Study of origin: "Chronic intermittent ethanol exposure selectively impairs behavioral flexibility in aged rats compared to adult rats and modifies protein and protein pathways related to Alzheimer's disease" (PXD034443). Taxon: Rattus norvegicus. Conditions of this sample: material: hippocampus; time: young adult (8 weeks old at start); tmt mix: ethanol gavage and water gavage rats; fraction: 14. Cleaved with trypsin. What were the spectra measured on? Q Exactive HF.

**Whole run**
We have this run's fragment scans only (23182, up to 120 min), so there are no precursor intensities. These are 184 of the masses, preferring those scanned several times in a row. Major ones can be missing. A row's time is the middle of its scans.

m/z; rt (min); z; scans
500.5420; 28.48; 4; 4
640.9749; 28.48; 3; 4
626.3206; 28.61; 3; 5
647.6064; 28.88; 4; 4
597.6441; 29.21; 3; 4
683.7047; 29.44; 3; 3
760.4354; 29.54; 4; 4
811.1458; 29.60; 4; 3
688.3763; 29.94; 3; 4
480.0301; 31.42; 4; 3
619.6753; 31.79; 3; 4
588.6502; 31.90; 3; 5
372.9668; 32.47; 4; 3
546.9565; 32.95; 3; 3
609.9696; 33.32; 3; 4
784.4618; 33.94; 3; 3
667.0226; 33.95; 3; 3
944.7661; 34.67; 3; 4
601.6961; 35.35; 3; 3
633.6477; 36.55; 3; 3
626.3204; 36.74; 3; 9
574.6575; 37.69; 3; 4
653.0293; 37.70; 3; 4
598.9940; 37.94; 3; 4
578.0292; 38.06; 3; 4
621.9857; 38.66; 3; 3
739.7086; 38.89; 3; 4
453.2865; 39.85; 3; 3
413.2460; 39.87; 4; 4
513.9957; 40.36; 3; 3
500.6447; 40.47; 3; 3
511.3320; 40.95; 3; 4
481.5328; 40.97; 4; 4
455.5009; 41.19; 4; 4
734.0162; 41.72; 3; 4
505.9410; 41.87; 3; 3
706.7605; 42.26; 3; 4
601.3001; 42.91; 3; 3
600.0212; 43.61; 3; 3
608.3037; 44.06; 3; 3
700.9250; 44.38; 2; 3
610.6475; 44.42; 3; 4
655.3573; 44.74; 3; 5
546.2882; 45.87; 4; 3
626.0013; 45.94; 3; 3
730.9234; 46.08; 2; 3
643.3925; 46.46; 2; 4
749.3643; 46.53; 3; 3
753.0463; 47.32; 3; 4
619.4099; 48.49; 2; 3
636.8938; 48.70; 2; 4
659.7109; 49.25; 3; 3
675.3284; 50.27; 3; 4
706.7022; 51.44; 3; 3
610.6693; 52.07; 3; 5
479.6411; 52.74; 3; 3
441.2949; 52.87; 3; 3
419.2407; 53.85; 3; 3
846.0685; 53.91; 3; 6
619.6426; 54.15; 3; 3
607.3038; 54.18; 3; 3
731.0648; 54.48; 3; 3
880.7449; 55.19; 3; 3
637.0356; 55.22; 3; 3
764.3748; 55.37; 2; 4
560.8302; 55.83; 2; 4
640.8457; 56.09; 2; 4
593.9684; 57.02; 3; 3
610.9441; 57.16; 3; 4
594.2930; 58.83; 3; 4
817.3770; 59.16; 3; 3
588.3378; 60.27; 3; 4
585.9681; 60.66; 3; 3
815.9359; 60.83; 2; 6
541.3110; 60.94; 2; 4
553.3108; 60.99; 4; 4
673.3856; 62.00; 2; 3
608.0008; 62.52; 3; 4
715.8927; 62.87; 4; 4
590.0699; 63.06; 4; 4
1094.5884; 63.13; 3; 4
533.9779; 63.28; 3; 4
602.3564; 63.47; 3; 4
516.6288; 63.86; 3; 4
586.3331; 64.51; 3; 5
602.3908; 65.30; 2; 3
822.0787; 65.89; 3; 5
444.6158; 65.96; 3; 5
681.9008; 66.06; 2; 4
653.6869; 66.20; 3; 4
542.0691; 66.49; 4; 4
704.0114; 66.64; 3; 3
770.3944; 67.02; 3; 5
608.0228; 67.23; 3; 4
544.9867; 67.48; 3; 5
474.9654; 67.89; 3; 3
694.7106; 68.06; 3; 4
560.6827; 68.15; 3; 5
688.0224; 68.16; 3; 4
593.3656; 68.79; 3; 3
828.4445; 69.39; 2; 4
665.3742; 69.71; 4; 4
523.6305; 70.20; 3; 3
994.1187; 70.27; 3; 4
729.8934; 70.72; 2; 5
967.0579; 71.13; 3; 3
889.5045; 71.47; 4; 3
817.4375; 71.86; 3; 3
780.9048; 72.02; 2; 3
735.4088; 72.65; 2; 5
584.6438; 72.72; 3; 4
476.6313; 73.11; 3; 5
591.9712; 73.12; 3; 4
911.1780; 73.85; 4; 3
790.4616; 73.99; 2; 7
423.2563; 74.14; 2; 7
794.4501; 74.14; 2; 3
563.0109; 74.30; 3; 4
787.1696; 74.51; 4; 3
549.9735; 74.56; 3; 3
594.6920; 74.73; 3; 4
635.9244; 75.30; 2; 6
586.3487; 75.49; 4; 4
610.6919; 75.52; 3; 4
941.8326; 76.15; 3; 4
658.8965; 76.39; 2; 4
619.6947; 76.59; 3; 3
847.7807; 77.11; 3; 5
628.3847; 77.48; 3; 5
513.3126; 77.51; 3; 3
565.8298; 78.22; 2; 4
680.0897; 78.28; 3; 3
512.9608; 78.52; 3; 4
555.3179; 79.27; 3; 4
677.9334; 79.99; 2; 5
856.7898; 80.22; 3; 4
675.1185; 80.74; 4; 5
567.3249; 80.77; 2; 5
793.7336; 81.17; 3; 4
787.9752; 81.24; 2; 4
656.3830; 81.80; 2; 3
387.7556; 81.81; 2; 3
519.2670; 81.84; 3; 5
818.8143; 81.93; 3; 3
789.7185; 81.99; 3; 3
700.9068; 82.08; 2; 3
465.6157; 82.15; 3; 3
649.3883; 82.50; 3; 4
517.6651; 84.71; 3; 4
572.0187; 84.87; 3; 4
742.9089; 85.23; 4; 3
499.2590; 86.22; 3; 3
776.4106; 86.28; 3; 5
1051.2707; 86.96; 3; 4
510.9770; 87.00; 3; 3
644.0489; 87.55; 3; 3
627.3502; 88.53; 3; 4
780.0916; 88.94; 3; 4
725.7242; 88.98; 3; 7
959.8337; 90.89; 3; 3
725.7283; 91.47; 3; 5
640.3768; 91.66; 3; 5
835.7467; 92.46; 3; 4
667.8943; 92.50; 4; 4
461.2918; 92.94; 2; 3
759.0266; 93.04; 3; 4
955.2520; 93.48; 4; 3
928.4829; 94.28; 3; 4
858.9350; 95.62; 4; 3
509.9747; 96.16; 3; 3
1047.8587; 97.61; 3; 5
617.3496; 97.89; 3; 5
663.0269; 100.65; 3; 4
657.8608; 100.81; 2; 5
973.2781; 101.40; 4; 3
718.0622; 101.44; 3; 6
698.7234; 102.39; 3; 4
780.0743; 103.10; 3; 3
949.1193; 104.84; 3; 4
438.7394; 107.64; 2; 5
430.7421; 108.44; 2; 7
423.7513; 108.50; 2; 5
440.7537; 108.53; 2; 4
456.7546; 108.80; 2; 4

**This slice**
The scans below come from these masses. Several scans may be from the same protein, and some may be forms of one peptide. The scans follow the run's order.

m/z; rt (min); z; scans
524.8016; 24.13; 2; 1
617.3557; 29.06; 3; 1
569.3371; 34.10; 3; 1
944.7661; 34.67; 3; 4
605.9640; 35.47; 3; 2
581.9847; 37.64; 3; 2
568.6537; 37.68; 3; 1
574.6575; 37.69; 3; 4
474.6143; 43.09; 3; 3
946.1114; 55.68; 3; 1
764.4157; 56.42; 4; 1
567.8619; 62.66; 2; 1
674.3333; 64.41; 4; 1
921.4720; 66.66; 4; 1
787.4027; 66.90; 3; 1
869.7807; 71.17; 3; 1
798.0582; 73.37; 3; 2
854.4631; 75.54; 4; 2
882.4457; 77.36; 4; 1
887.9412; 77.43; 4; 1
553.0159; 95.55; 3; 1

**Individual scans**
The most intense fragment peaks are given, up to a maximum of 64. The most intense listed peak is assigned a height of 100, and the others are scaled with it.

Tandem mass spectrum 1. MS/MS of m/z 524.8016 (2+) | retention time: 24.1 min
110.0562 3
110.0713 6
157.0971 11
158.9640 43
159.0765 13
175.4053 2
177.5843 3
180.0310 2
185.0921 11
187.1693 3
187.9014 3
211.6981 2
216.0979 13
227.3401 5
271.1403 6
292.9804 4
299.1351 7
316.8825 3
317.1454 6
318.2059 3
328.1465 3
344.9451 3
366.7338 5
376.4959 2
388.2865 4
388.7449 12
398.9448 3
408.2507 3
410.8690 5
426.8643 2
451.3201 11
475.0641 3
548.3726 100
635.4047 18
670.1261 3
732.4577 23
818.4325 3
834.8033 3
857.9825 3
Proposed sequence: TGGTPSPK(+304.21)
P(correct): 0.99
Other possibilities: none in contention
Source protein: Protein bassoon (Bsn, O88778)
Fragment annotation:
ion	m/z
y1+	451.32
y2+	548.37
y3+	635.40
y4+	732.46
y4++	366.73
b2+	159.08
b3+	216.10
b4+	317.15
y5-H2O++	408.25
b4-H2O+	299.14
int. PS-CO	157.10
int. PS	185.09

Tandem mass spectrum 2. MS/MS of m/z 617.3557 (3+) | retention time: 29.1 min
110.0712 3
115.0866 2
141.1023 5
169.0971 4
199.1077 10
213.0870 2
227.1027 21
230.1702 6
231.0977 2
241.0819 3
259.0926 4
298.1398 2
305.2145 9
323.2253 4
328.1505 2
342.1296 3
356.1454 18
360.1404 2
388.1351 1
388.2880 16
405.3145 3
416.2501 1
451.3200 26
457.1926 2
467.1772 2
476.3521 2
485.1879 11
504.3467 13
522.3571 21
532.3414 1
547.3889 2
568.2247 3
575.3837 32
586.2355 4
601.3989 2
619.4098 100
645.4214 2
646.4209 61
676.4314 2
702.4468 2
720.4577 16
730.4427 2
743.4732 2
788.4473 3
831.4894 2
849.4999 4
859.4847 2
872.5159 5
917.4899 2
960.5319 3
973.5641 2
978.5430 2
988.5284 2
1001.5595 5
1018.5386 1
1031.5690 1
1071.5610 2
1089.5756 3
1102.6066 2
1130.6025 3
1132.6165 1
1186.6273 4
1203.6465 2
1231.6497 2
Proposed sequence: K(+304.21)AAAPEEETPAK(+304.21)
P(correct): 0.85
Other possibilities: (+304.21)-KAAAPEEETPAK(+304.21) (0.10)
Localization is not certain.
Source protein: Neurofilament heavy polypeptide (Nefh, P16884)
Fragment annotation (best match):
ion	m/z
y1+	451.32
y2+	522.36
y3+	619.41
y4+	720.46
y5+	849.50
y6+	978.54
b2+	504.35
b3+	575.38
b4+	646.42
b5+	743.47
b6+	872.52
b7+	1001.56
b8+	1130.60
b9+	1231.65
y3-H2O+	601.40
y4-H2O+	702.45
y5-H2O+	831.49
y5-H2O++	416.25
y6-H2O+	960.53
y7-H2O+	1089.58
y8-H2O+	1186.63
a1+	405.31
a2+	476.35
a3+	547.39
a7+	973.56
a8+	1102.61
a9+	1203.65
int. AP-CO	141.10
int. AP	169.10
int. TP	199.11
int. ET-H2O	213.09
int. PE	227.10
int. ET	231.10
int. EE-H2O	241.08
int. EE	259.09
int. APE	298.14
int. ETP	328.15
int. EET-H2O	342.13
int. PEE	356.15
int. EET	360.14
int. EEE	388.14
int. EETP	457.19
int. PEEE	485.19
int. PEEET	586.24
cleaved tag	305.21

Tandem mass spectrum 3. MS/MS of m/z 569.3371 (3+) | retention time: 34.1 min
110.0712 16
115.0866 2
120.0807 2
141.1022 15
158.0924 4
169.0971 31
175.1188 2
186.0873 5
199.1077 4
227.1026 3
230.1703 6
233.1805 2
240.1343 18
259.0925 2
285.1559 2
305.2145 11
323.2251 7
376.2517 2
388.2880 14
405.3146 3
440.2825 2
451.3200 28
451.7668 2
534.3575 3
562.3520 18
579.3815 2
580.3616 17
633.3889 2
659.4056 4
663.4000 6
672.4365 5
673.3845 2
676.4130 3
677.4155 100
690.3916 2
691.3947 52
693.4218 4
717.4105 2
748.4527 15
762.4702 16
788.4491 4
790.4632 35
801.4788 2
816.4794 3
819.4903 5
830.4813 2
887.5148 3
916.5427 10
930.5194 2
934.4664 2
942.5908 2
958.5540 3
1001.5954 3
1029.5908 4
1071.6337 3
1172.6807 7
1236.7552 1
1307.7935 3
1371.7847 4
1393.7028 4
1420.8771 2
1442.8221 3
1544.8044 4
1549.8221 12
Proposed sequence: K(+304.21)EEVPAAPEK(+304.21)
P(correct): 0.98
Other possibilities: none in contention
Source protein: Neurofilament heavy polypeptide (Nefh, P16884)
Fragment annotation:
ion	m/z
y1+	451.32
y2+	580.36
y3+	677.42
y4+	748.45
y5+	819.49
y6+	916.54
b2+	562.35
b3+	691.39
b4+	790.46
b5+	887.51
b6+	958.55
b7+	1029.59
y3-H2O+	659.41
y5-H2O+	801.48
b3-H2O+	673.38
a1+	405.31
a2+	534.36
a3+	663.40
a4+	762.47
a7+	1001.60
int. PA-CO	141.10
int. PA	169.10
int. PE-CO	199.11
int. PE	227.10
int. PAA	240.13
int. EE	259.09
cleaved tag	305.21

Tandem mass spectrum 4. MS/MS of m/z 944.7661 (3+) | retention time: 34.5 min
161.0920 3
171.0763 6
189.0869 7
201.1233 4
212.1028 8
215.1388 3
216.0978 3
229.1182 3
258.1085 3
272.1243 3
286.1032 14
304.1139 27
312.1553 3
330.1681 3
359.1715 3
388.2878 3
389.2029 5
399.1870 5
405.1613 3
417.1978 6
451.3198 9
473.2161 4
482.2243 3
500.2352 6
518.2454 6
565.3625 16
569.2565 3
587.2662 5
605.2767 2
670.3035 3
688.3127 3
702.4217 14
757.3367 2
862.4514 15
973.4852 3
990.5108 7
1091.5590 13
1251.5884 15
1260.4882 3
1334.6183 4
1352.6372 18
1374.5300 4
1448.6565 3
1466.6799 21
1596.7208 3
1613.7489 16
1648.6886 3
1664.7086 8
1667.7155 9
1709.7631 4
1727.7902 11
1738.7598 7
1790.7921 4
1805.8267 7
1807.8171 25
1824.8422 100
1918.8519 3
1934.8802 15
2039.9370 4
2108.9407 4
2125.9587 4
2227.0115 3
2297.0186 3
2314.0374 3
Proposed sequence: TSDLTSTSSQPNFNTC(+57.02)TQC(+57.02)HNK(+304.21)
P(correct): 0.99
Other possibilities: none in contention
Source protein: Protein bassoon (Bsn, O88778)
Fragment annotation:
ion	m/z
y1+	451.32
y2+	565.36
y3+	702.42
y4+	862.45
y5+	990.51
y6+	1091.56
y7+	1251.59
y8+	1352.64
y9+	1466.68
y10+	1613.75
y11+	1727.79
y12+	1824.84
y14+	2039.94
b2+	189.09
b3+	304.11
b4+	417.20
b5+	518.25
b6+	605.28
y5-NH3+	973.49
y8-H2O+	1334.62
y9-H2O+	1448.66
y10-NH3+	1596.72
y12-NH3+	1807.82
y13-H2O+	1934.88
y15-H2O+	2108.94
y17-H2O+	2297.02
b2-H2O+	171.08
b3-H2O+	286.10
b4-H2O+	399.19
b5-H2O+	500.24
b6-H2O+	587.27
b7-H2O+	688.31
a2+	161.09
a4+	389.20
int. DL-CO	201.12
int. PN	212.10
int. LT	215.14
int. SQ	216.10
int. DL	229.12
int. DLT-H2O	312.16
int. DLT	330.17
int. PNF	359.17
int. PNFN	473.22

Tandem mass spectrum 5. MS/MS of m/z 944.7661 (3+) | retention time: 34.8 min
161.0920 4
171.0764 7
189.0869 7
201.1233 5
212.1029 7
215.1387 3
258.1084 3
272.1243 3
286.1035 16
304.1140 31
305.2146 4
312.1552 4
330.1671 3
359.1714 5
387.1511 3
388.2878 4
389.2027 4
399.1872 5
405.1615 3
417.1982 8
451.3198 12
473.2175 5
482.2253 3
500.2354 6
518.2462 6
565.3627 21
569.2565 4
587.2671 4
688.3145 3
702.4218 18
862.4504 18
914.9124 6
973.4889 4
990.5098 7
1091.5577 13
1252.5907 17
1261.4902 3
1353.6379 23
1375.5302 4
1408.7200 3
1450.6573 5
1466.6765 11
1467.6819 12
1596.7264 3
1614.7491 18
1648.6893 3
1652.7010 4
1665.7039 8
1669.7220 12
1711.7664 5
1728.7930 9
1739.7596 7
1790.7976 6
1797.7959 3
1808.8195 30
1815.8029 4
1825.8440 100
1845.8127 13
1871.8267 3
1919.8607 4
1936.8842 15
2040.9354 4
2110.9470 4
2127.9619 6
Same precursor as scan 4 and at about the same time. The peaks in common include scan 4's b5+, y1+, y2+, y3+, y4+, y5+, y6+ and y9+.
Proposed sequence: TSDLTSTSSQPNFNTC(+57.02)TQC(+57.02)HNK(+304.21)
P(correct): 0.99
Other possibilities: none in contention
Source protein: Protein bassoon (Bsn, O88778)
Fragment annotation:
ion	m/z
y1+	451.32
y2+	565.36
y3+	702.42
y4+	862.45
y5+	990.51
y6+	1091.56
y9+	1466.68
b2+	189.09
b3+	304.11
b4+	417.20
b5+	518.25
y5-NH3+	973.49
y10-NH3+	1596.73
b2-H2O+	171.08
b3-H2O+	286.10
b4-H2O+	399.19
b5-H2O+	500.24
b6-H2O+	587.27
b7-H2O+	688.31
a2+	161.09
a4+	389.20
int. DLT-H2O	312.16
int. DLT	330.17
int. PNF	359.17
int. PNFN	473.22
cleaved tag	305.21
y9+ isotope	1467.68

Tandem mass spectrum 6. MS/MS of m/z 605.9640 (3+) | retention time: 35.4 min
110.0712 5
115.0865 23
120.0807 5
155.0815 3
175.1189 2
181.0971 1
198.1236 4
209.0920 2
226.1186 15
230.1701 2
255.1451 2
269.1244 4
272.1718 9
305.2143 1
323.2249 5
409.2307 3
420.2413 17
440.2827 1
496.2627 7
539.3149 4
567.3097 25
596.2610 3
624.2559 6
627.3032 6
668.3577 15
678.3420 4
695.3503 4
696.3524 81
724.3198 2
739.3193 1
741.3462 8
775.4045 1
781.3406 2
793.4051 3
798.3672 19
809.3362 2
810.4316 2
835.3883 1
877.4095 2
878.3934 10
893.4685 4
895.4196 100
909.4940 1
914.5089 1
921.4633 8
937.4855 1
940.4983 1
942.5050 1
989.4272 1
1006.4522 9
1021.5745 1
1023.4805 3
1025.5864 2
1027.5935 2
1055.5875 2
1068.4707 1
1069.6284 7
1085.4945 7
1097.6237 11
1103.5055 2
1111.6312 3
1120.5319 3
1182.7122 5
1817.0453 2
Proposed sequence: (+304.21)-DFEPQPGNMSHPR
P(correct): 0.99
Other possibilities: none in contention
Source protein: Ubiquitin carboxyl-terminal hydrolase 7 (Usp7, Q4VSI4)
Fragment annotation:
ion	m/z
y1+	175.12
y2+	272.17
y3+	409.23
y4+	496.26
y5+	627.30
y6+	741.35
y7+	798.37
y8+	895.42
y9+	1023.48
y10+	1120.53
b1+	420.24
b2+	567.31
b3+	696.35
b4+	793.41
b5+	921.46
y2-NH3+	255.15
y6-NH3+	724.32
y7-NH3+	781.34
y8-H2O+	877.41
y8-NH3+	878.39
y9-NH3+	1006.45
y10-NH3+	1103.51
b3-H2O+	678.34
a2+	539.31
a3+	668.36
a5+	893.47
int. PG	155.08
int. PQ-CO	198.12
int. PQ	226.12
int. PGN	269.12
int. PGNMSH	624.26
imm. H	110.07
imm. F	120.08
cleaved tag	305.21

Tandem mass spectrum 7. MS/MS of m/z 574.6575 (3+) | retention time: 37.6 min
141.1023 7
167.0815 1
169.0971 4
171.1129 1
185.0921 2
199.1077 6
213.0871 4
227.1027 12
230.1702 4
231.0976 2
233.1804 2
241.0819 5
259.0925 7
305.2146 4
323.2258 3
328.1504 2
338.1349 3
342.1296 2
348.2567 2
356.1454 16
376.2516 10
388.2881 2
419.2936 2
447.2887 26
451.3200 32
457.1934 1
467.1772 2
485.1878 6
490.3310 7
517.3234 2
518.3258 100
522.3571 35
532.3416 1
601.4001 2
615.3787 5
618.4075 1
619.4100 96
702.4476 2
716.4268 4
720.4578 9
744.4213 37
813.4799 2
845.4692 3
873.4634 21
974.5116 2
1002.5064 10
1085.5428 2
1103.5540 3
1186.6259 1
Compared with scan 2, the neutral mass is about 128.09 Da lighter. Shared peaks include scan 2's y1+, y2+, y3+ and y4+. Moved by the same mass: that scan's b2+ to 376.25 (b1+ here), b3+ to 447.29 (b2+ here), b4+ to 518.33 (b3+ here), b5+ to 615.38 (b4+ here), b6+ to 744.42 (b5+ here).
Proposed sequence: (+304.21)-AAAPEEETPAK(+304.21)
P(correct): 0.99
Other possibilities: none in contention
Source protein: Neurofilament heavy polypeptide (Nefh, P16884)
Fragment annotation:
ion	m/z
y1+	451.32
y2+	522.36
y3+	619.41
y4+	720.46
b1+	376.25
b2+	447.29
b3+	518.33
b4+	615.38
b5+	744.42
b6+	873.46
b7+	1002.51
b8+	1103.55
y3-H2O+	601.40
y4-H2O+	702.45
y8-H2O+	1186.63
b8-H2O+	1085.54
a1+	348.26
a2+	419.29
a3+	490.33
a5+	716.43
a6+	845.47
a7+	974.51
int. AP-CO	141.10
int. AP	169.10
int. TP-CO	171.11
int. TP	199.11
int. ET-H2O	213.09
int. PE	227.10
int. ET	231.10
int. EE-H2O	241.08
int. EE	259.09
int. ETP	328.15
int. PEE-H2O	338.13
int. PEE	356.15
int. EETP	457.19
int. PEEE	485.19
cleaved tag	305.21

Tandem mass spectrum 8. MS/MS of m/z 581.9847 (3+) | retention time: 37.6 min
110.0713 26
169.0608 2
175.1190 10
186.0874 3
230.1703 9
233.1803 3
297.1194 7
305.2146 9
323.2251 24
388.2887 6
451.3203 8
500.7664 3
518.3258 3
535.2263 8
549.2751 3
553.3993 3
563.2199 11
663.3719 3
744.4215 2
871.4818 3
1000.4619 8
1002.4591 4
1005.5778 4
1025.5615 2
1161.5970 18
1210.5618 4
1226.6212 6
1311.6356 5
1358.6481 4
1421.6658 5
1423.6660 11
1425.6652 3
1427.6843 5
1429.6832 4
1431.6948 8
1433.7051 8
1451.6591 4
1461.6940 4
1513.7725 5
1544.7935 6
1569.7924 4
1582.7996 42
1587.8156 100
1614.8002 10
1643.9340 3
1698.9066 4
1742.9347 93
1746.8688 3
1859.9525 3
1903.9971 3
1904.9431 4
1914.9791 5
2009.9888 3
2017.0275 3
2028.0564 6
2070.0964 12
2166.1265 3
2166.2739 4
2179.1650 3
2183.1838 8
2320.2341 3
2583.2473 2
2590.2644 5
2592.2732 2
Proposed sequence: unidentified

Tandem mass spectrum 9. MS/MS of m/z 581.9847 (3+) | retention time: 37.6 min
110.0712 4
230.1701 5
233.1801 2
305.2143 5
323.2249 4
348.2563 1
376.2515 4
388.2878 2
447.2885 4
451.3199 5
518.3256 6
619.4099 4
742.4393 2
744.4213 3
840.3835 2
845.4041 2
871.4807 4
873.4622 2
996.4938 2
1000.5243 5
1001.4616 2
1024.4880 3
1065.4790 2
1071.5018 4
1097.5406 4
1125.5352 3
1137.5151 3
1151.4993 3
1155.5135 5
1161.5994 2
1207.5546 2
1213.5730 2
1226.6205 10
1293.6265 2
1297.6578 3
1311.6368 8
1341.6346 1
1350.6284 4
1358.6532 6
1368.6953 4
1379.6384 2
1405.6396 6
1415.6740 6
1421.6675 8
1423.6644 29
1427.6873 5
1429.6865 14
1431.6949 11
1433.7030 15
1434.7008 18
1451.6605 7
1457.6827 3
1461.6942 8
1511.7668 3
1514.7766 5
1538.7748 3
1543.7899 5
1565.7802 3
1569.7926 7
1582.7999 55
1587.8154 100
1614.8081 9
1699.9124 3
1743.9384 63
Proposed sequence: (+304.21)-AAAPEEETPAK(+304.21) with a sodium ion in place of a proton (+21.982 Da); the site is not settled
P(correct): 0.40
Other possibilities: none in contention
Source protein: Neurofilament heavy polypeptide (Nefh, P16884), if the peptide is right
Fragment annotation:
ion	m/z
y1+	451.32
y3+	619.41
y5+	871.48
y6+	1000.52
y8+	1226.62
y9+	1297.66
y10+	1368.70
b1+	376.25
b2+	447.29
b3+	518.33
b5+	744.42
b6+	873.46
b7+	1024.49
b8+	1125.54
b10+	1293.63
a1+	348.26
a7+	996.49
a8+	1097.54
precursor+	1743.94
cleaved tag	305.21

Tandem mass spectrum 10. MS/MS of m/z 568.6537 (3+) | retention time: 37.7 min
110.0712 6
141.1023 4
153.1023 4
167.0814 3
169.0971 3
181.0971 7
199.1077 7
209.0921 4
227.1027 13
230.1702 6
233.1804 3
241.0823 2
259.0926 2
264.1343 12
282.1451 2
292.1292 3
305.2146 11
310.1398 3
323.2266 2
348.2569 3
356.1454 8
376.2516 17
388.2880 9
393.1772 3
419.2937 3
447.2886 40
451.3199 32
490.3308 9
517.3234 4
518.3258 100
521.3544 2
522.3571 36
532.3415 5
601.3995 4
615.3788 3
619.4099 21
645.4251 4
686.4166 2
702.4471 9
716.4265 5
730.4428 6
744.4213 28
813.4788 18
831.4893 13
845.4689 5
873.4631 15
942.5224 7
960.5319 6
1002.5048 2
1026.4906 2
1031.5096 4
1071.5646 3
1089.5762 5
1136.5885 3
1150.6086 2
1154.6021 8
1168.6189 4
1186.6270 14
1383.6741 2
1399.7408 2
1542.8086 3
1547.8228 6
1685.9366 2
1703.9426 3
Relative to scan 7, the neutral mass is about 18.01 Da lighter. The peaks in common include scan 7's b3+, b4+, b5+, b6+, b7+, y1+, y2+ and y3+. Moved by the same mass: that scan's y4+ to 702.45.
Proposed sequence: (+304.21)-AAAPEEET(-18.01)PAK(+304.21)
P(correct): 0.90
Other possibilities: none in contention
Source protein: Neurofilament heavy polypeptide (Nefh, P16884)
Fragment annotation:
ion	m/z
y1+	451.32
y2+	522.36
y3+	619.41
y4+	702.45
y5+	831.49
y6+	960.53
y7+	1089.58
y8+	1186.63
b1+	376.25
b2+	447.29
b3+	518.33
b4+	615.38
b5+	744.42
b6+	873.46
b7+	1002.50
y3-H2O+	601.40
y5-H2O+	813.48
y6-H2O+	942.52
y7-H2O+	1071.56
y8-H2O+	1168.62
a1+	348.26
a2+	419.29
a3+	490.33
a5+	716.43
a6+	845.47
precursor+	1703.94
int. AP-CO	141.10
int. T(-18.01)P-CO	153.10
int. AP	169.10
int. T(-18.01)P	181.10
int. PE-CO	199.11
int. PE-H2O	209.09
int. PE	227.10
int. EE-H2O	241.08
int. EE	259.09
int. ET(-18.01)P-H2O	292.13
int. ET(-18.01)P	310.14
int. PEE	356.15
cleaved tag	305.21

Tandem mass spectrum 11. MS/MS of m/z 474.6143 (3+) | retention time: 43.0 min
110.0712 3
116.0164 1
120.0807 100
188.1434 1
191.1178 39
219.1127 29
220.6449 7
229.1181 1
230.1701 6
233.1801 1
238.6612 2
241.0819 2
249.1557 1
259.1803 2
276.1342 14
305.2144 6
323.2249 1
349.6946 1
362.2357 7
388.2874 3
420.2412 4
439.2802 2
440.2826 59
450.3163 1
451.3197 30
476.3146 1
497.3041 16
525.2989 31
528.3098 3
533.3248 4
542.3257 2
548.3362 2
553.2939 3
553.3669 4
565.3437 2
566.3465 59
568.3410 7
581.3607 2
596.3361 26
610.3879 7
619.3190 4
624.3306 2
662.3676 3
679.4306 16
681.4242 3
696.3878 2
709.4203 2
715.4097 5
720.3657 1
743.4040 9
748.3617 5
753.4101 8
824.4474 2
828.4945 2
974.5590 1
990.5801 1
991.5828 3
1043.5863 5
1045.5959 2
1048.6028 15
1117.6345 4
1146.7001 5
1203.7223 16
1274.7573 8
Proposed sequence: (+304.21)-FAGYIDK(+304.21)
P(correct): 0.80
Other possibilities: none in contention
Source protein: Neurofilament heavy polypeptide (Nefh, P16884), if the peptide is right
Fragment annotation:
ion	m/z
y1+	451.32
y2+	566.35
y3+	679.43
b4+	743.40
y2-H2O+	548.34
a4+	715.41
imm. F	120.08
cleaved tag	305.21

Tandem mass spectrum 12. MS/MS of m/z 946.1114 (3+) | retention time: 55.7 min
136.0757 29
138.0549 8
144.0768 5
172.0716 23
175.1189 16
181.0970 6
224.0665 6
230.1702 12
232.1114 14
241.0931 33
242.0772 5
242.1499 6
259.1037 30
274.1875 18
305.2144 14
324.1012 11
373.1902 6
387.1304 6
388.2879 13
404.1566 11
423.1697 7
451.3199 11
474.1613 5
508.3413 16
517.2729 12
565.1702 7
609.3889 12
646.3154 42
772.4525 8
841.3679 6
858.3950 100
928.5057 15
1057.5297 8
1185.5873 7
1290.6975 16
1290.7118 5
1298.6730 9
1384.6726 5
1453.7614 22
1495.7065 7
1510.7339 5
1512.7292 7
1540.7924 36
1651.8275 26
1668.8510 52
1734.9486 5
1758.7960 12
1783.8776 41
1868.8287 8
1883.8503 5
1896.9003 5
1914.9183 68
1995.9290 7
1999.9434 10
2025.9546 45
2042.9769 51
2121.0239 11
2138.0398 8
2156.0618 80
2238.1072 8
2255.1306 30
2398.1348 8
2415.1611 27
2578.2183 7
Proposed sequence: NGSYC(+57.02)VLQMDQSYK(+304.21)PDENEVR
P(correct): 0.99
Other possibilities: none in contention
Source protein: Bifunctional purine biosynthesis protein ATIC (Atic, O35567)
Fragment annotation:
ion	m/z
y1+	175.12
y2+	274.19
y4+	517.27
y5+	646.32
y7+	858.40
y8+	1290.70
y9+	1453.76
y10+	1540.79
y11+	1668.85
y12+	1783.88
y13+	1914.92
y14+	2042.98
y15+	2156.06
y16+	2255.13
y17+	2415.16
y18+	2578.22
b2+	172.07
b3+	259.10
y7-NH3+	841.37
y11-NH3+	1651.83
y13-H2O+	1896.90
y14-NH3+	2025.95
y15-H2O+	2138.04
y16-NH3+	2238.11
y17-NH3+	2398.13
b3-H2O+	241.09
b3-NH3+	242.08
b4-H2O+	404.16
b5-NH3+	565.17
a2+	144.08
int. LQ	242.15
int. YC(+57.02)	324.10
int. C(+57.02)VL	373.19
int. YC(+57.02)V	423.17
imm. Y	136.08
cleaved tag	305.21

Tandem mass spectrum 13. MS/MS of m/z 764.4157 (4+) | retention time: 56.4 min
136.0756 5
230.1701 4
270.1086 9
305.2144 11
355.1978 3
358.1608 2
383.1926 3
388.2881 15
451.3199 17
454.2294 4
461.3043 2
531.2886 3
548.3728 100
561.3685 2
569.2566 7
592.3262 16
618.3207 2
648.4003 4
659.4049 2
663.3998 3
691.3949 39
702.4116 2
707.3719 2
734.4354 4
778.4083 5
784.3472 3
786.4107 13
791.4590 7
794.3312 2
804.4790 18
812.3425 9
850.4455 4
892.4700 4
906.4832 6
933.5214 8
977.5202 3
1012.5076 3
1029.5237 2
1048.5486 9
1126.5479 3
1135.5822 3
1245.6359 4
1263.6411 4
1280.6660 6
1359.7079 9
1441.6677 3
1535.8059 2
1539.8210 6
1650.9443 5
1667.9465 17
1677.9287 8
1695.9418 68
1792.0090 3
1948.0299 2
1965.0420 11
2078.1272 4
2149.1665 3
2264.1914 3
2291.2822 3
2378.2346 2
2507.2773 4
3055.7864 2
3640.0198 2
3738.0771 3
Proposed sequence: (+304.21)-GTEVIEDSQK(+304.21)PGDLADGGEPK(+304.21)
P(correct): 0.99
Other possibilities: none in contention
Source protein: RCG63141 (Chd9nb, A6KD87)
Fragment annotation:
ion	m/z
y1+	451.32
y2+	548.37
y4+	734.44
y5+	791.46
y6+	906.48
y7+	977.52
y11+	1359.71
y12+	1792.01
b3+	592.33
b4+	691.39
b5+	804.48
b6+	933.52
b7+	1048.55
b8+	1135.58
b9+	1263.64
b10+	1695.94
b13+	1965.04
b14+	2078.13
b15+	2149.17
b16+	2264.19
b18+	2378.23
b19+	2507.28
y3-H2O+	659.40
b9-H2O+	1245.64
b10-H2O+	1677.93
b13-NH3+	1948.03
a4+	663.40
a10+	1667.95
int. PGD	270.11
int. IED	358.16
int. PGDL	383.19
int. PGDLA	454.23
int. QK(+304.21)	561.37
int. PGDLAD	569.26
int. SQK(+304.21)	648.40
int. K(+304.21)PGD	702.41
cleaved tag	305.21

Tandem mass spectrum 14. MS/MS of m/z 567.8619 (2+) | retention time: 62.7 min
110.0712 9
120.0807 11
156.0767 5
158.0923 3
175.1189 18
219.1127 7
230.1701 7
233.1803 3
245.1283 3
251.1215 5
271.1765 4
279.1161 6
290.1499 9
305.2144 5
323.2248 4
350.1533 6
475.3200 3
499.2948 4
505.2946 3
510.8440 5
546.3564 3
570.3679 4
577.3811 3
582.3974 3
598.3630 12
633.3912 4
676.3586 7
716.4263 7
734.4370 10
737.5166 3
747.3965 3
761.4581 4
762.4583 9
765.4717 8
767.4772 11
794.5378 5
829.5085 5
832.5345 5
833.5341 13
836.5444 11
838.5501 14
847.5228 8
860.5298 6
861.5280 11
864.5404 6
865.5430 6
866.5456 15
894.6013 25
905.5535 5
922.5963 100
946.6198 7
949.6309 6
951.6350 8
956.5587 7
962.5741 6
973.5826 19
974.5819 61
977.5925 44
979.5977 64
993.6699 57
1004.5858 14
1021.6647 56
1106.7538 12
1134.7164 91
Proposed sequence: (+304.21)-GLASTLLR
P(correct): 0.85
Other possibilities: none in contention
Source protein: Mitochondrial basic amino acids transporter (Slc25a29, Q5HZE0)
Fragment annotation:
ion	m/z
y1+	175.12
b2+	475.32
b3+	546.36
b4+	633.39
b5+	734.44
b6+	847.52
y1-NH3+	158.09
y2-NH3+	271.18
b5-H2O+	716.43
b6-H2O+	829.51
precursor+	1134.72
cleaved tag	305.21

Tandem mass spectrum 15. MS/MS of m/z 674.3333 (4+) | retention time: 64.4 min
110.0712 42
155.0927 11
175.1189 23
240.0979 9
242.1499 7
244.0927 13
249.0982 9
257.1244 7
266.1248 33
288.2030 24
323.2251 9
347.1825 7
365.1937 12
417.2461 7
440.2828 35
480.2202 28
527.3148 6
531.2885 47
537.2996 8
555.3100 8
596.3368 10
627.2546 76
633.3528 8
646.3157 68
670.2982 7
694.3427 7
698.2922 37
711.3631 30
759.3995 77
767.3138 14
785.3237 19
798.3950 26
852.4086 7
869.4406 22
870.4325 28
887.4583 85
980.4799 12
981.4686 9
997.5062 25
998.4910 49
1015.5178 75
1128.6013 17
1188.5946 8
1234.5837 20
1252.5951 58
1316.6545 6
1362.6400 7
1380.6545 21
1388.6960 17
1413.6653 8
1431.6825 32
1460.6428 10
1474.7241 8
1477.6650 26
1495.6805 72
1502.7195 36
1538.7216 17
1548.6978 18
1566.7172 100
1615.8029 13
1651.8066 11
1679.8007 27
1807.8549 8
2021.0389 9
Proposed sequence: (+304.21)-HQVDM(+15.99)ASYQDAIQQLDNELR
P(correct): 0.99
Other possibilities: none in contention
Source protein: Neurofilament heavy polypeptide (Nefh, P16884)
Fragment annotation:
ion	m/z
y1+	175.12
y2+	288.20
y3+	417.25
y4+	531.29
y5+	646.32
y6+	759.40
y7+	887.46
y8+	1015.52
y9+	1128.60
b8+	1252.60
b9+	1380.65
b10+	1495.68
b11+	1566.72
b12+	1679.80
b13+	1807.85
y7-H2O+	869.44
y7-NH3+	870.43
y8-H2O+	997.51
y8-NH3+	998.49
b8-CH4SO+	1188.59
b8-H2O+	1234.58
b9-CH4SO+	1316.65
b9-H2O+	1362.64
b10-CH4SO+	1431.68
b10-H2O+	1477.67
b11-CH4SO+	1502.72
b11-H2O+	1548.70
b12-CH4SO+	1615.80
a11+	1538.72
a12+	1651.81
int. IQ	242.15
int. QD	244.09
int. QQ	257.12
imm. H	110.07

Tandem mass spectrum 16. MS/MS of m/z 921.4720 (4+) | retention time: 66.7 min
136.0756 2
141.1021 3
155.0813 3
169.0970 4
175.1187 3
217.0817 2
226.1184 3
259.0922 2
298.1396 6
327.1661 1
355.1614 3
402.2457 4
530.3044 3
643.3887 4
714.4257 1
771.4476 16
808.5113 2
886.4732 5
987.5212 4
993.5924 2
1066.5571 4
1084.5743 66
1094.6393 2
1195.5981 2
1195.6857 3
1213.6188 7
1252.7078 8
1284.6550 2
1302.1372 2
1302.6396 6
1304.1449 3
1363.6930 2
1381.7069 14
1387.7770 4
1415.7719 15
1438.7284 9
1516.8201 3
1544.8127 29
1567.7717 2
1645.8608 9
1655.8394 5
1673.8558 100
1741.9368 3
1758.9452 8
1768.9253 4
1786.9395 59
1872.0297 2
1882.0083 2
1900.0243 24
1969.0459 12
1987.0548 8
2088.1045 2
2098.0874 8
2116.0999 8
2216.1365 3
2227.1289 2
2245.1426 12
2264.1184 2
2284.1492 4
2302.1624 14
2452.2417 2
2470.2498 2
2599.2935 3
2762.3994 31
Proposed sequence: (+304.21)-RLPHNATTGYEELLSEEGPAEPTDGALQGGLR
P(correct): 0.99
Other possibilities: none in contention
Source protein: Protein bassoon (Bsn, O88778)
Fragment annotation:
ion	m/z
y1+	175.12
y4+	402.25
y5+	530.30
y6+	643.39
y7+	714.43
y8+	771.45
y9+	886.47
y10+	987.52
y11+	1084.57
y12+	1213.62
y13+	1284.66
y14+	1381.71
y15+	1438.73
y16+	1567.77
b4+	808.51
b6+	993.59
b7+	1094.64
b8+	1195.69
b9+	1252.71
b10+	1415.77
b11+	1544.81
b12+	1673.86
b13+	1786.94
b14+	1900.02
b15+	1987.05
b16+	2116.10
b17+	2245.14
b18+	2302.16
b20+	2470.25
b21+	2599.29
y11-H2O+	1066.56
y12-H2O+	1195.60
y14-H2O+	1363.69
b12-H2O+	1655.84
b13-H2O+	1768.93
b14-H2O+	1882.01
b15-H2O+	1969.05
b16-H2O+	2098.09
b17-H2O+	2227.13
b18-H2O+	2284.15
b20-H2O+	2452.24
a10+	1387.78
a11+	1516.82
a12+	1645.86
a13+	1758.95
a14+	1872.03
a16+	2088.10
int. PA-CO	141.10
int. GP	155.08
int. PA	169.10
int. SE	217.08
int. GPA	226.12
int. EE	259.09
int. PAE	298.14
int. EGPA	355.16
imm. Y	136.08

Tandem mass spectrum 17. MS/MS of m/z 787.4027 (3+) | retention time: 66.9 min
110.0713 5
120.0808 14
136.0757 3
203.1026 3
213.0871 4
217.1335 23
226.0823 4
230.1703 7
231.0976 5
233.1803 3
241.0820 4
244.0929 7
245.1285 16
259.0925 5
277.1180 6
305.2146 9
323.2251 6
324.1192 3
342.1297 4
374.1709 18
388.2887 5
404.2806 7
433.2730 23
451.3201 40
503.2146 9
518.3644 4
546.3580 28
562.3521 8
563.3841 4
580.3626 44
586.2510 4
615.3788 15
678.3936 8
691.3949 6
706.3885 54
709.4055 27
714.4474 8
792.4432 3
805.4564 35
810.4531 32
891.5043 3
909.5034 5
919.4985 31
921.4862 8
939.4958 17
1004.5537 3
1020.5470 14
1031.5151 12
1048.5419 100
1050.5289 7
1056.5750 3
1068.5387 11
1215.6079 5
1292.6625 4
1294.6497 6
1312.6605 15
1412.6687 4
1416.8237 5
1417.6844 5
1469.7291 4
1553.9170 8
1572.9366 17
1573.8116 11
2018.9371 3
Proposed sequence: (+304.21)-QLC(+57.02)VNEPFEETEEK(+304.21)
P(correct): 0.99
Other possibilities: none in contention
Source protein: Myotubularin related protein 10 (Mtmr10, G3V810)
Fragment annotation:
ion	m/z
y1+	451.32
y2+	580.36
y3+	709.41
y4+	810.45
y5+	939.50
y6+	1068.54
y7+	1215.61
y8+	1312.66
b1+	433.27
b2+	546.36
b3+	706.39
b4+	805.46
b5+	919.50
b6+	1048.54
b8+	1292.66
y2-H2O+	562.35
y3-H2O+	691.39
y4-H2O+	792.44
y5-H2O+	921.49
y6-H2O+	1050.53
y8-H2O+	1294.65
b6-NH3+	1031.52
a2+	518.36
a3+	678.39
a5+	891.50
a6+	1020.55
int. ET-CO	203.10
int. ET-H2O	213.09
int. PF-CO	217.13
int. NE-H2O	226.08
int. ET	231.10
int. EE-H2O	241.08
int. NE	244.09
int. PF	245.13
int. EE	259.09
int. FE	277.12
int. EPF	374.17
int. EPFE	503.21
imm. F	120.08
cleaved tag	305.21

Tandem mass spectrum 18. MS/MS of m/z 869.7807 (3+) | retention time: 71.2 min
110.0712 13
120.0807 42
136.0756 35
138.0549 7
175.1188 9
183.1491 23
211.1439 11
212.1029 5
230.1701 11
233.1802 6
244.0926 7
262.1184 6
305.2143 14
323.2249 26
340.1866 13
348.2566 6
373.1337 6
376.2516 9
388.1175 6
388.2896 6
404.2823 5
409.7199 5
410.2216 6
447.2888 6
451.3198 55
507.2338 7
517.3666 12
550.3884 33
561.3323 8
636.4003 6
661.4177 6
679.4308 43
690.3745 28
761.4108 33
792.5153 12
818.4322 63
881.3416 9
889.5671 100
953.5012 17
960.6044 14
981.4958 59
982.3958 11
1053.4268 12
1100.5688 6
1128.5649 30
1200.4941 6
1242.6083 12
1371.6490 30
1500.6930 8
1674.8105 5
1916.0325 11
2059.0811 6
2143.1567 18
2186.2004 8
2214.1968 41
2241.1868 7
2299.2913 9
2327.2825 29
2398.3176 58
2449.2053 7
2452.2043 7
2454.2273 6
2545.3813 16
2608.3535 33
Proposed sequence: (+304.21)-AANEAGYFNEEM(+15.99)APIEVK(+304.21)
P(correct): 0.99
Other possibilities: none in contention
Source protein: 3-ketoacyl-CoA thiolase, mitochondrial (Acaa2, P13437)
Fragment annotation:
ion	m/z
y1+	451.32
y2+	550.39
y3+	679.43
y4+	792.52
y5+	889.57
y6+	960.60
b1+	376.25
b2+	447.29
b3+	561.33
b4+	690.37
b5+	761.41
b6+	818.43
b7+	981.50
b8+	1128.56
b9+	1242.61
b10+	1371.65
b11+	1500.69
y3-H2O+	661.42
a1+	348.26
a7+	953.50
a8+	1100.57
int. PI-CO	183.15
int. PI	211.14
int. NE	244.09
int. FN	262.12
int. PIE	340.19
int. NEE	373.13
imm. F	120.08
imm. Y	136.08
cleaved tag	305.21

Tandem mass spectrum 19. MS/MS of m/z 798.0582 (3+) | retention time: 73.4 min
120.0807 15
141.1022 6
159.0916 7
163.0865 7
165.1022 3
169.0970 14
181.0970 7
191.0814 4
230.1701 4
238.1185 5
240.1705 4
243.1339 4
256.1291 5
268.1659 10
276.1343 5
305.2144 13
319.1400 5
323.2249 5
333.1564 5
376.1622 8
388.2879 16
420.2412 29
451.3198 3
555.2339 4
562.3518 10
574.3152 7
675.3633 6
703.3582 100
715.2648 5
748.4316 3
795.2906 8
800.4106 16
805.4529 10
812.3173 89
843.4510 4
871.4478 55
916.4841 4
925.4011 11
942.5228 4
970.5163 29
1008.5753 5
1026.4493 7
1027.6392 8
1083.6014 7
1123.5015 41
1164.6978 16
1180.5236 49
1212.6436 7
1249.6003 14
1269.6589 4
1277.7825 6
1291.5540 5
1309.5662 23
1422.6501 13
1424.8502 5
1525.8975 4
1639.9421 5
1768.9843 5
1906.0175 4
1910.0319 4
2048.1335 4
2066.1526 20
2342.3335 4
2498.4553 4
Proposed sequence: (+304.21)-DPGEPAVLEGPTLPC(+57.02)C(+57.02)YGR
P(correct): 0.99
Other possibilities: none in contention
Source protein: Protein bassoon (Bsn, O88778)
Fragment annotation:
ion	m/z
y4+	555.23
y5+	715.26
y6+	812.32
y7+	925.40
y8+	1026.45
y9+	1123.50
y10+	1180.52
y11+	1309.57
y12+	1422.65
b1+	420.24
b3+	574.32
b4+	703.36
b5+	800.41
b6+	871.45
b7+	970.52
b8+	1083.60
b9+	1212.64
b10+	1269.66
y6-NH3+	795.29
y11-H2O+	1291.55
a4+	675.36
a6+	843.45
a7+	942.52
int. PA-CO	141.10
int. PA	169.10
int. GPT-H2O	238.12
int. LE	243.13
int. GPT	256.13
int. PAV	268.17
cleaved tag	305.21

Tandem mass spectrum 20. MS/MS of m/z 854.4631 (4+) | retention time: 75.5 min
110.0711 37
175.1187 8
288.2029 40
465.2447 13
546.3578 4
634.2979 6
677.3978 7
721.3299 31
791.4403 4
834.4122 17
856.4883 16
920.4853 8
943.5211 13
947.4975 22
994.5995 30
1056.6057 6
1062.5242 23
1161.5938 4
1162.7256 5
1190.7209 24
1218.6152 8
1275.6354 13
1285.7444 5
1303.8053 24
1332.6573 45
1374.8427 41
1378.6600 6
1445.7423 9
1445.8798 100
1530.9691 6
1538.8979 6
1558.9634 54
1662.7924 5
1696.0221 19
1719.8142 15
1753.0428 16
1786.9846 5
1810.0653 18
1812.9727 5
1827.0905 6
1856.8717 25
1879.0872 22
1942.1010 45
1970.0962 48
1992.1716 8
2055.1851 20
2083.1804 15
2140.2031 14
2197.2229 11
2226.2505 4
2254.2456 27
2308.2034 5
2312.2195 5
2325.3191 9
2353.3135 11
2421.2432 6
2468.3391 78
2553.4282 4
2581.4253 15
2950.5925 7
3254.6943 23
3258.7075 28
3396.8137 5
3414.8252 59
Proposed sequence: (+304.21)-C(+57.02)PK(+304.21)PVIAAIHGGC(+57.02)IGGGVDLISAC(+57.02)DIR
P(correct): 0.99
Other possibilities: none in contention
Source protein: Delta(3,5)-Delta(2,4)-dienoyl-CoA isomerase, mitochondrial (Ech1, Q62651)
Fragment annotation:
ion	m/z
y1+	175.12
y2+	288.20
y5+	634.30
y6+	721.33
y7+	834.41
y8+	947.50
y9+	1062.52
y10+	1161.59
y11+	1218.62
y12+	1275.64
y13+	1332.66
y14+	1445.74
y16+	1662.79
y17+	1719.81
y18+	1856.87
y24+	2421.24
y26+	2950.59
b1+	465.24
b3+	994.60
b5+	1190.72
b6+	1303.81
b7+	1374.84
b8+	1445.88
b9+	1558.96
b10+	1696.02
b11+	1753.04
b12+	1810.07
b13+	1970.10
b14+	2083.18
b15+	2140.20
b16+	2197.22
b17+	2254.25
b18+	2353.31
b19+	2468.34
b20+	2581.43
a5+	1162.73
a9+	1530.97
a13+	1942.10
a14+	2055.19
a17+	2226.25
a18+	2325.32
a20+	2553.43
precursor+	3414.83
imm. H	110.07

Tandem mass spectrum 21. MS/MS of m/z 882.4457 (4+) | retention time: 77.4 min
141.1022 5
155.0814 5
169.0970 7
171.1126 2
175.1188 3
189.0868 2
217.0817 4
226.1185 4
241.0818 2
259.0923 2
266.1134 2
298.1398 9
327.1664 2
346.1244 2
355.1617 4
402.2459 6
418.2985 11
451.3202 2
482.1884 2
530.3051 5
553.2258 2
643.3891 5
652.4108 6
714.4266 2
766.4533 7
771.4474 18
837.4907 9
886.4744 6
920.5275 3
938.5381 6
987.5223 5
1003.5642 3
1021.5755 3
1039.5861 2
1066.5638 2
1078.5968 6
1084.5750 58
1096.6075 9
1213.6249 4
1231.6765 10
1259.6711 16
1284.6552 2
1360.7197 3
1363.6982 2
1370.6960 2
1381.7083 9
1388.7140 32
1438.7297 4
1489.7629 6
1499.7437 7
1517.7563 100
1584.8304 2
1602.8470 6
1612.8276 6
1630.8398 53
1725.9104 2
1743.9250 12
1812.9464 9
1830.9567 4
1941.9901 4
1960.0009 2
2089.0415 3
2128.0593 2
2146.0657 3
Compared with scan 16, this peptide measures about 156.11 Da lighter. Recurring here: that scan's y8+, y9+, y10+, y11+, y12+, y13+, y14+ and y15+. Shifted by that mass: that scan's b4+ to 652.41 (b3+ here), b6+ to 837.49 (b5+ here), b7+ to 938.54 (b6+ here), b8+ to 1039.59 (b7+ here), b9+ to 1096.61 (b8+ here).
Proposed sequence: (+304.21)-LPHNATTGYEELLSEEGPAEPTDGALQGGLR
P(correct): 0.99
Other possibilities: none in contention
Source protein: Protein bassoon (Bsn, O88778)
Fragment annotation:
ion	m/z
y1+	175.12
y4+	402.25
y5+	530.31
y6+	643.39
y7+	714.43
y8+	771.45
y9+	886.47
y10+	987.52
y11+	1084.58
y12+	1213.62
y13+	1284.66
y14+	1381.71
y15+	1438.73
b1+	418.30
b3+	652.41
b4+	766.45
b5+	837.49
b6+	938.54
b7+	1039.59
b8+	1096.61
b9+	1259.67
b10+	1388.71
b11+	1517.76
b12+	1630.84
b13+	1743.93
b14+	1830.96
b15+	1960.00
b16+	2089.04
b17+	2146.07
y11-H2O+	1066.56
y14-H2O+	1363.70
b6-H2O+	920.53
b7-H2O+	1021.58
b8-H2O+	1078.60
b10-H2O+	1370.70
b11-H2O+	1499.74
b12-H2O+	1612.83
b13-H2O+	1725.91
b14-H2O+	1812.95
b15-H2O+	1941.99
b17-H2O+	2128.06
a9+	1231.68
a10+	1360.72
a11+	1489.76
a12+	1602.85
int. PA-CO	141.10
int. GP	155.08
int. PA	169.10
int. GL	171.11
int. SE-CO	189.09
int. SE	217.08
int. GPA	226.12
int. EE-H2O	241.08
int. EE	259.09
int. PAE	298.14
int. SEE	346.12
int. EGPA	355.16

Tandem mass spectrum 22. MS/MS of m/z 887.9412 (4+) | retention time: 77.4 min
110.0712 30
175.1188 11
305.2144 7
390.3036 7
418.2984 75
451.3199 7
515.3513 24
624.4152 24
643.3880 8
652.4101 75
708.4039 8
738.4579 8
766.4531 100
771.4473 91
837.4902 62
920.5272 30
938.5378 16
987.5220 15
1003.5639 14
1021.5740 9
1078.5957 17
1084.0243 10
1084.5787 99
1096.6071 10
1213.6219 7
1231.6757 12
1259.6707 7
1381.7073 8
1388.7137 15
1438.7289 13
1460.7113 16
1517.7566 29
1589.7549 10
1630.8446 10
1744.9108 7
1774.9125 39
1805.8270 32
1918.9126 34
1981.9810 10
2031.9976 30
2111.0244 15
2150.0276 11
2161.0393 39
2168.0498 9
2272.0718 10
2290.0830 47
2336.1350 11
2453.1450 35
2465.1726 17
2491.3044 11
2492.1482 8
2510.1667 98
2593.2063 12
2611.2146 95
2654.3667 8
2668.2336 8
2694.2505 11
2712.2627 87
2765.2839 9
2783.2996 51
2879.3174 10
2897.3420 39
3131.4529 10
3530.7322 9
Compared with scan 21, this peptide measures about 21.98 Da heavier. Shared peaks include that scan's y1+, y6+, y8+, y10+, y11+, y12+, y14+ and y15+. Moved by the same mass: scan 21's b15+ to 1981.98, b16+ to 2111.02, b17+ to 2168.05.
Proposed sequence: (+304.21)-LPHNATTGYEELLSEEGPAEPTDGALQGGLR + a sodium ion in place of a proton (+21.982 Da) (site open)
P(correct): 0.90
Other possibilities: none in contention
Source protein: Protein bassoon (Bsn, O88778)
Fragment annotation:
ion	m/z
y1+	175.12
y6+	643.39
y8+	771.45
y10+	987.52
y11+	1084.58
y12+	1213.62
y14+	1381.71
y15+	1438.73
y18+	1805.83
y19+	1918.91
y20+	2032.00
y21+	2161.04
y22+	2290.08
y23+	2453.15
y24+	2510.17
y25+	2611.21
y26+	2712.26
y27+	2783.30
y28+	2897.34
y30+	3131.45
b1+	418.30
b2+	515.35
b3+	652.41
b4+	766.45
b5+	837.49
b6+	938.54
b8+	1096.61
b9+	1259.67
b10+	1388.71
b11+	1517.76
b12+	1630.84
b15+	1981.98
b16+	2111.02
b17+	2168.05
b19+	2336.14
b20+	2465.17
y22-H2O+	2272.07
y24-H2O+	2492.15
y25-H2O+	2593.21
y26-H2O+	2694.25
y27-H2O+	2765.28
y28-H2O+	2879.32
b6-H2O+	920.53
b7-H2O+	1021.57
b8-H2O+	1078.60
b17-H2O+	2150.03
a1+	390.30
a3+	624.42
a4+	738.46
a9+	1231.68
imm. H	110.07
cleaved tag	305.21

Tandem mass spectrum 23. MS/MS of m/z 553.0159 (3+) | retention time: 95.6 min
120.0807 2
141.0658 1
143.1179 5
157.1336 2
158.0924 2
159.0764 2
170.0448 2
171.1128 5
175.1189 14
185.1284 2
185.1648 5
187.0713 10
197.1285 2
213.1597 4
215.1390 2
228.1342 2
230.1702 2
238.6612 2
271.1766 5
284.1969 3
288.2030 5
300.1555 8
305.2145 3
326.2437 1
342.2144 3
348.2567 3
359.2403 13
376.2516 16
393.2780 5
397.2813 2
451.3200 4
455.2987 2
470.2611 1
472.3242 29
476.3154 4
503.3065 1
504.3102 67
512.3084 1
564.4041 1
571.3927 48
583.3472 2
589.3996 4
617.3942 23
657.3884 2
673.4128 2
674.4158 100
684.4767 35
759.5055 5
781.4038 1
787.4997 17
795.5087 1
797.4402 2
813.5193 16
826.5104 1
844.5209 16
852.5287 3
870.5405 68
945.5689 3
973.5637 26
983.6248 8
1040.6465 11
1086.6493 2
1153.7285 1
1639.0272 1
Proposed sequence: (+304.21)-AQLGLGEIVLAIR
P(correct): 0.99
Other possibilities: none in contention
Source protein: Tetratricopeptide repeat domain 33 (Ttc33, A0ABK0LRU6)
Fragment annotation:
ion	m/z
y1+	175.12
y2+	288.20
y3+	359.24
y4+	472.32
y5+	571.39
y6+	684.48
y7+	813.52
y8+	870.54
y9+	983.62
y10+	1040.65
y11+	1153.73
b1+	376.25
b2+	504.31
b3+	617.39
b4+	674.42
b5+	787.50
b6+	844.52
b7+	973.56
b8+	1086.65
y1-NH3+	158.09
y2-NH3+	271.18
y3-NH3+	342.21
y4-NH3+	455.30
y7-H2O+	795.51
y8-H2O+	852.53
y10-NH3++	512.31
b4-NH3+	657.39
b6-H2O+	826.51
a1+	348.26
a2+	476.32
a3+	589.40
a5+	759.51
a7+	945.57
int. LG-CO	143.12
int. LA-CO	157.13
int. GE-CO	159.08
int. LG	171.11
int. LA	185.13
int. IV-CO	185.16
int. GE	187.07
int. IV	213.16
int. GLG	228.13
int. LGL	284.20
int. LGE	300.16
int. IVL	326.24
int. IVLA	397.28
cleaved tag	305.21

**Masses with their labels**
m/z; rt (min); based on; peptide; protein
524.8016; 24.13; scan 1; TGGTPSPK(+304.21); Bsn
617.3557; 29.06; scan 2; K(+304.21)AAAPEEETPAK(+304.21) (site uncertain); Nefh
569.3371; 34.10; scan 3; K(+304.21)EEVPAAPEK(+304.21); Nefh
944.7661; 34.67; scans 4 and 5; TSDLTSTSSQPNFNTC(+57.02)TQC(+57.02)HNK(+304.21); Bsn
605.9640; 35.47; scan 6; (+304.21)-DFEPQPGNMSHPR; Usp7
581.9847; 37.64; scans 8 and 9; (+304.21)-AAAPEEETPAK(+304.21) with a sodium ion in place of a proton (+21.982 Da); the site is not settled (only a guess); Nefh, if the peptide is right
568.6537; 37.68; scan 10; (+304.21)-AAAPEEET(-18.01)PAK(+304.21); Nefh
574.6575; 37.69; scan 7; (+304.21)-AAAPEEETPAK(+304.21); Nefh
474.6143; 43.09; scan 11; (+304.21)-FAGYIDK(+304.21) (uncertain); Nefh, if the peptide is right
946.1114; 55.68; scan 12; NGSYC(+57.02)VLQMDQSYK(+304.21)PDENEVR; Atic
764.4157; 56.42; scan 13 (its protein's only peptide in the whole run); (+304.21)-GTEVIEDSQK(+304.21)PGDLADGGEPK(+304.21); Chd9nb (rests on one peptide)
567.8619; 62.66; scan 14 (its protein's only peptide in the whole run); (+304.21)-GLASTLLR; Slc25a29 (rests on one peptide)
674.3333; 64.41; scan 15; (+304.21)-HQVDM(+15.99)ASYQDAIQQLDNELR; Nefh
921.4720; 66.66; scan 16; (+304.21)-RLPHNATTGYEELLSEEGPAEPTDGALQGGLR; Bsn
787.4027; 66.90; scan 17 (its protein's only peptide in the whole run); (+304.21)-QLC(+57.02)VNEPFEETEEK(+304.21); Mtmr10 (rests on one peptide)
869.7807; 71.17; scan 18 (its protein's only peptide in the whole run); (+304.21)-AANEAGYFNEEM(+15.99)APIEVK(+304.21); Acaa2 (rests on one peptide)
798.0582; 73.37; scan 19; (+304.21)-DPGEPAVLEGPTLPC(+57.02)C(+57.02)YGR; Bsn
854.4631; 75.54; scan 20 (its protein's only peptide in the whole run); (+304.21)-C(+57.02)PK(+304.21)PVIAAIHGGC(+57.02)IGGGVDLISAC(+57.02)DIR; Ech1 (rests on one peptide)
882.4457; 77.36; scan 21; (+304.21)-LPHNATTGYEELLSEEGPAEPTDGALQGGLR; Bsn
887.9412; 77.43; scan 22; (+304.21)-LPHNATTGYEELLSEEGPAEPTDGALQGGLR + a sodium ion in place of a proton (+21.982 Da) (site open); Bsn
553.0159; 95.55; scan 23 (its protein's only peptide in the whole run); (+304.21)-AQLGLGEIVLAIR; Ttc33 (rests on one peptide)

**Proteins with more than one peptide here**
- Scans 1, 4, 5, 16, 19, 21 and 22: 5 peptides of Protein bassoon (Bsn, O88778). These scans cover residues 172-193, 429-436, 892-923 and 3263-3281 of its 3938 residues.
- Scans 2, 3, 7, 10 and 15: 4 peptides of Neurofilament heavy polypeptide (Nefh, P16884). These scans cover residues 349-368, 950-961 and 993-1002 of its 1072 residues. Scans 9 and 11 may belong here too.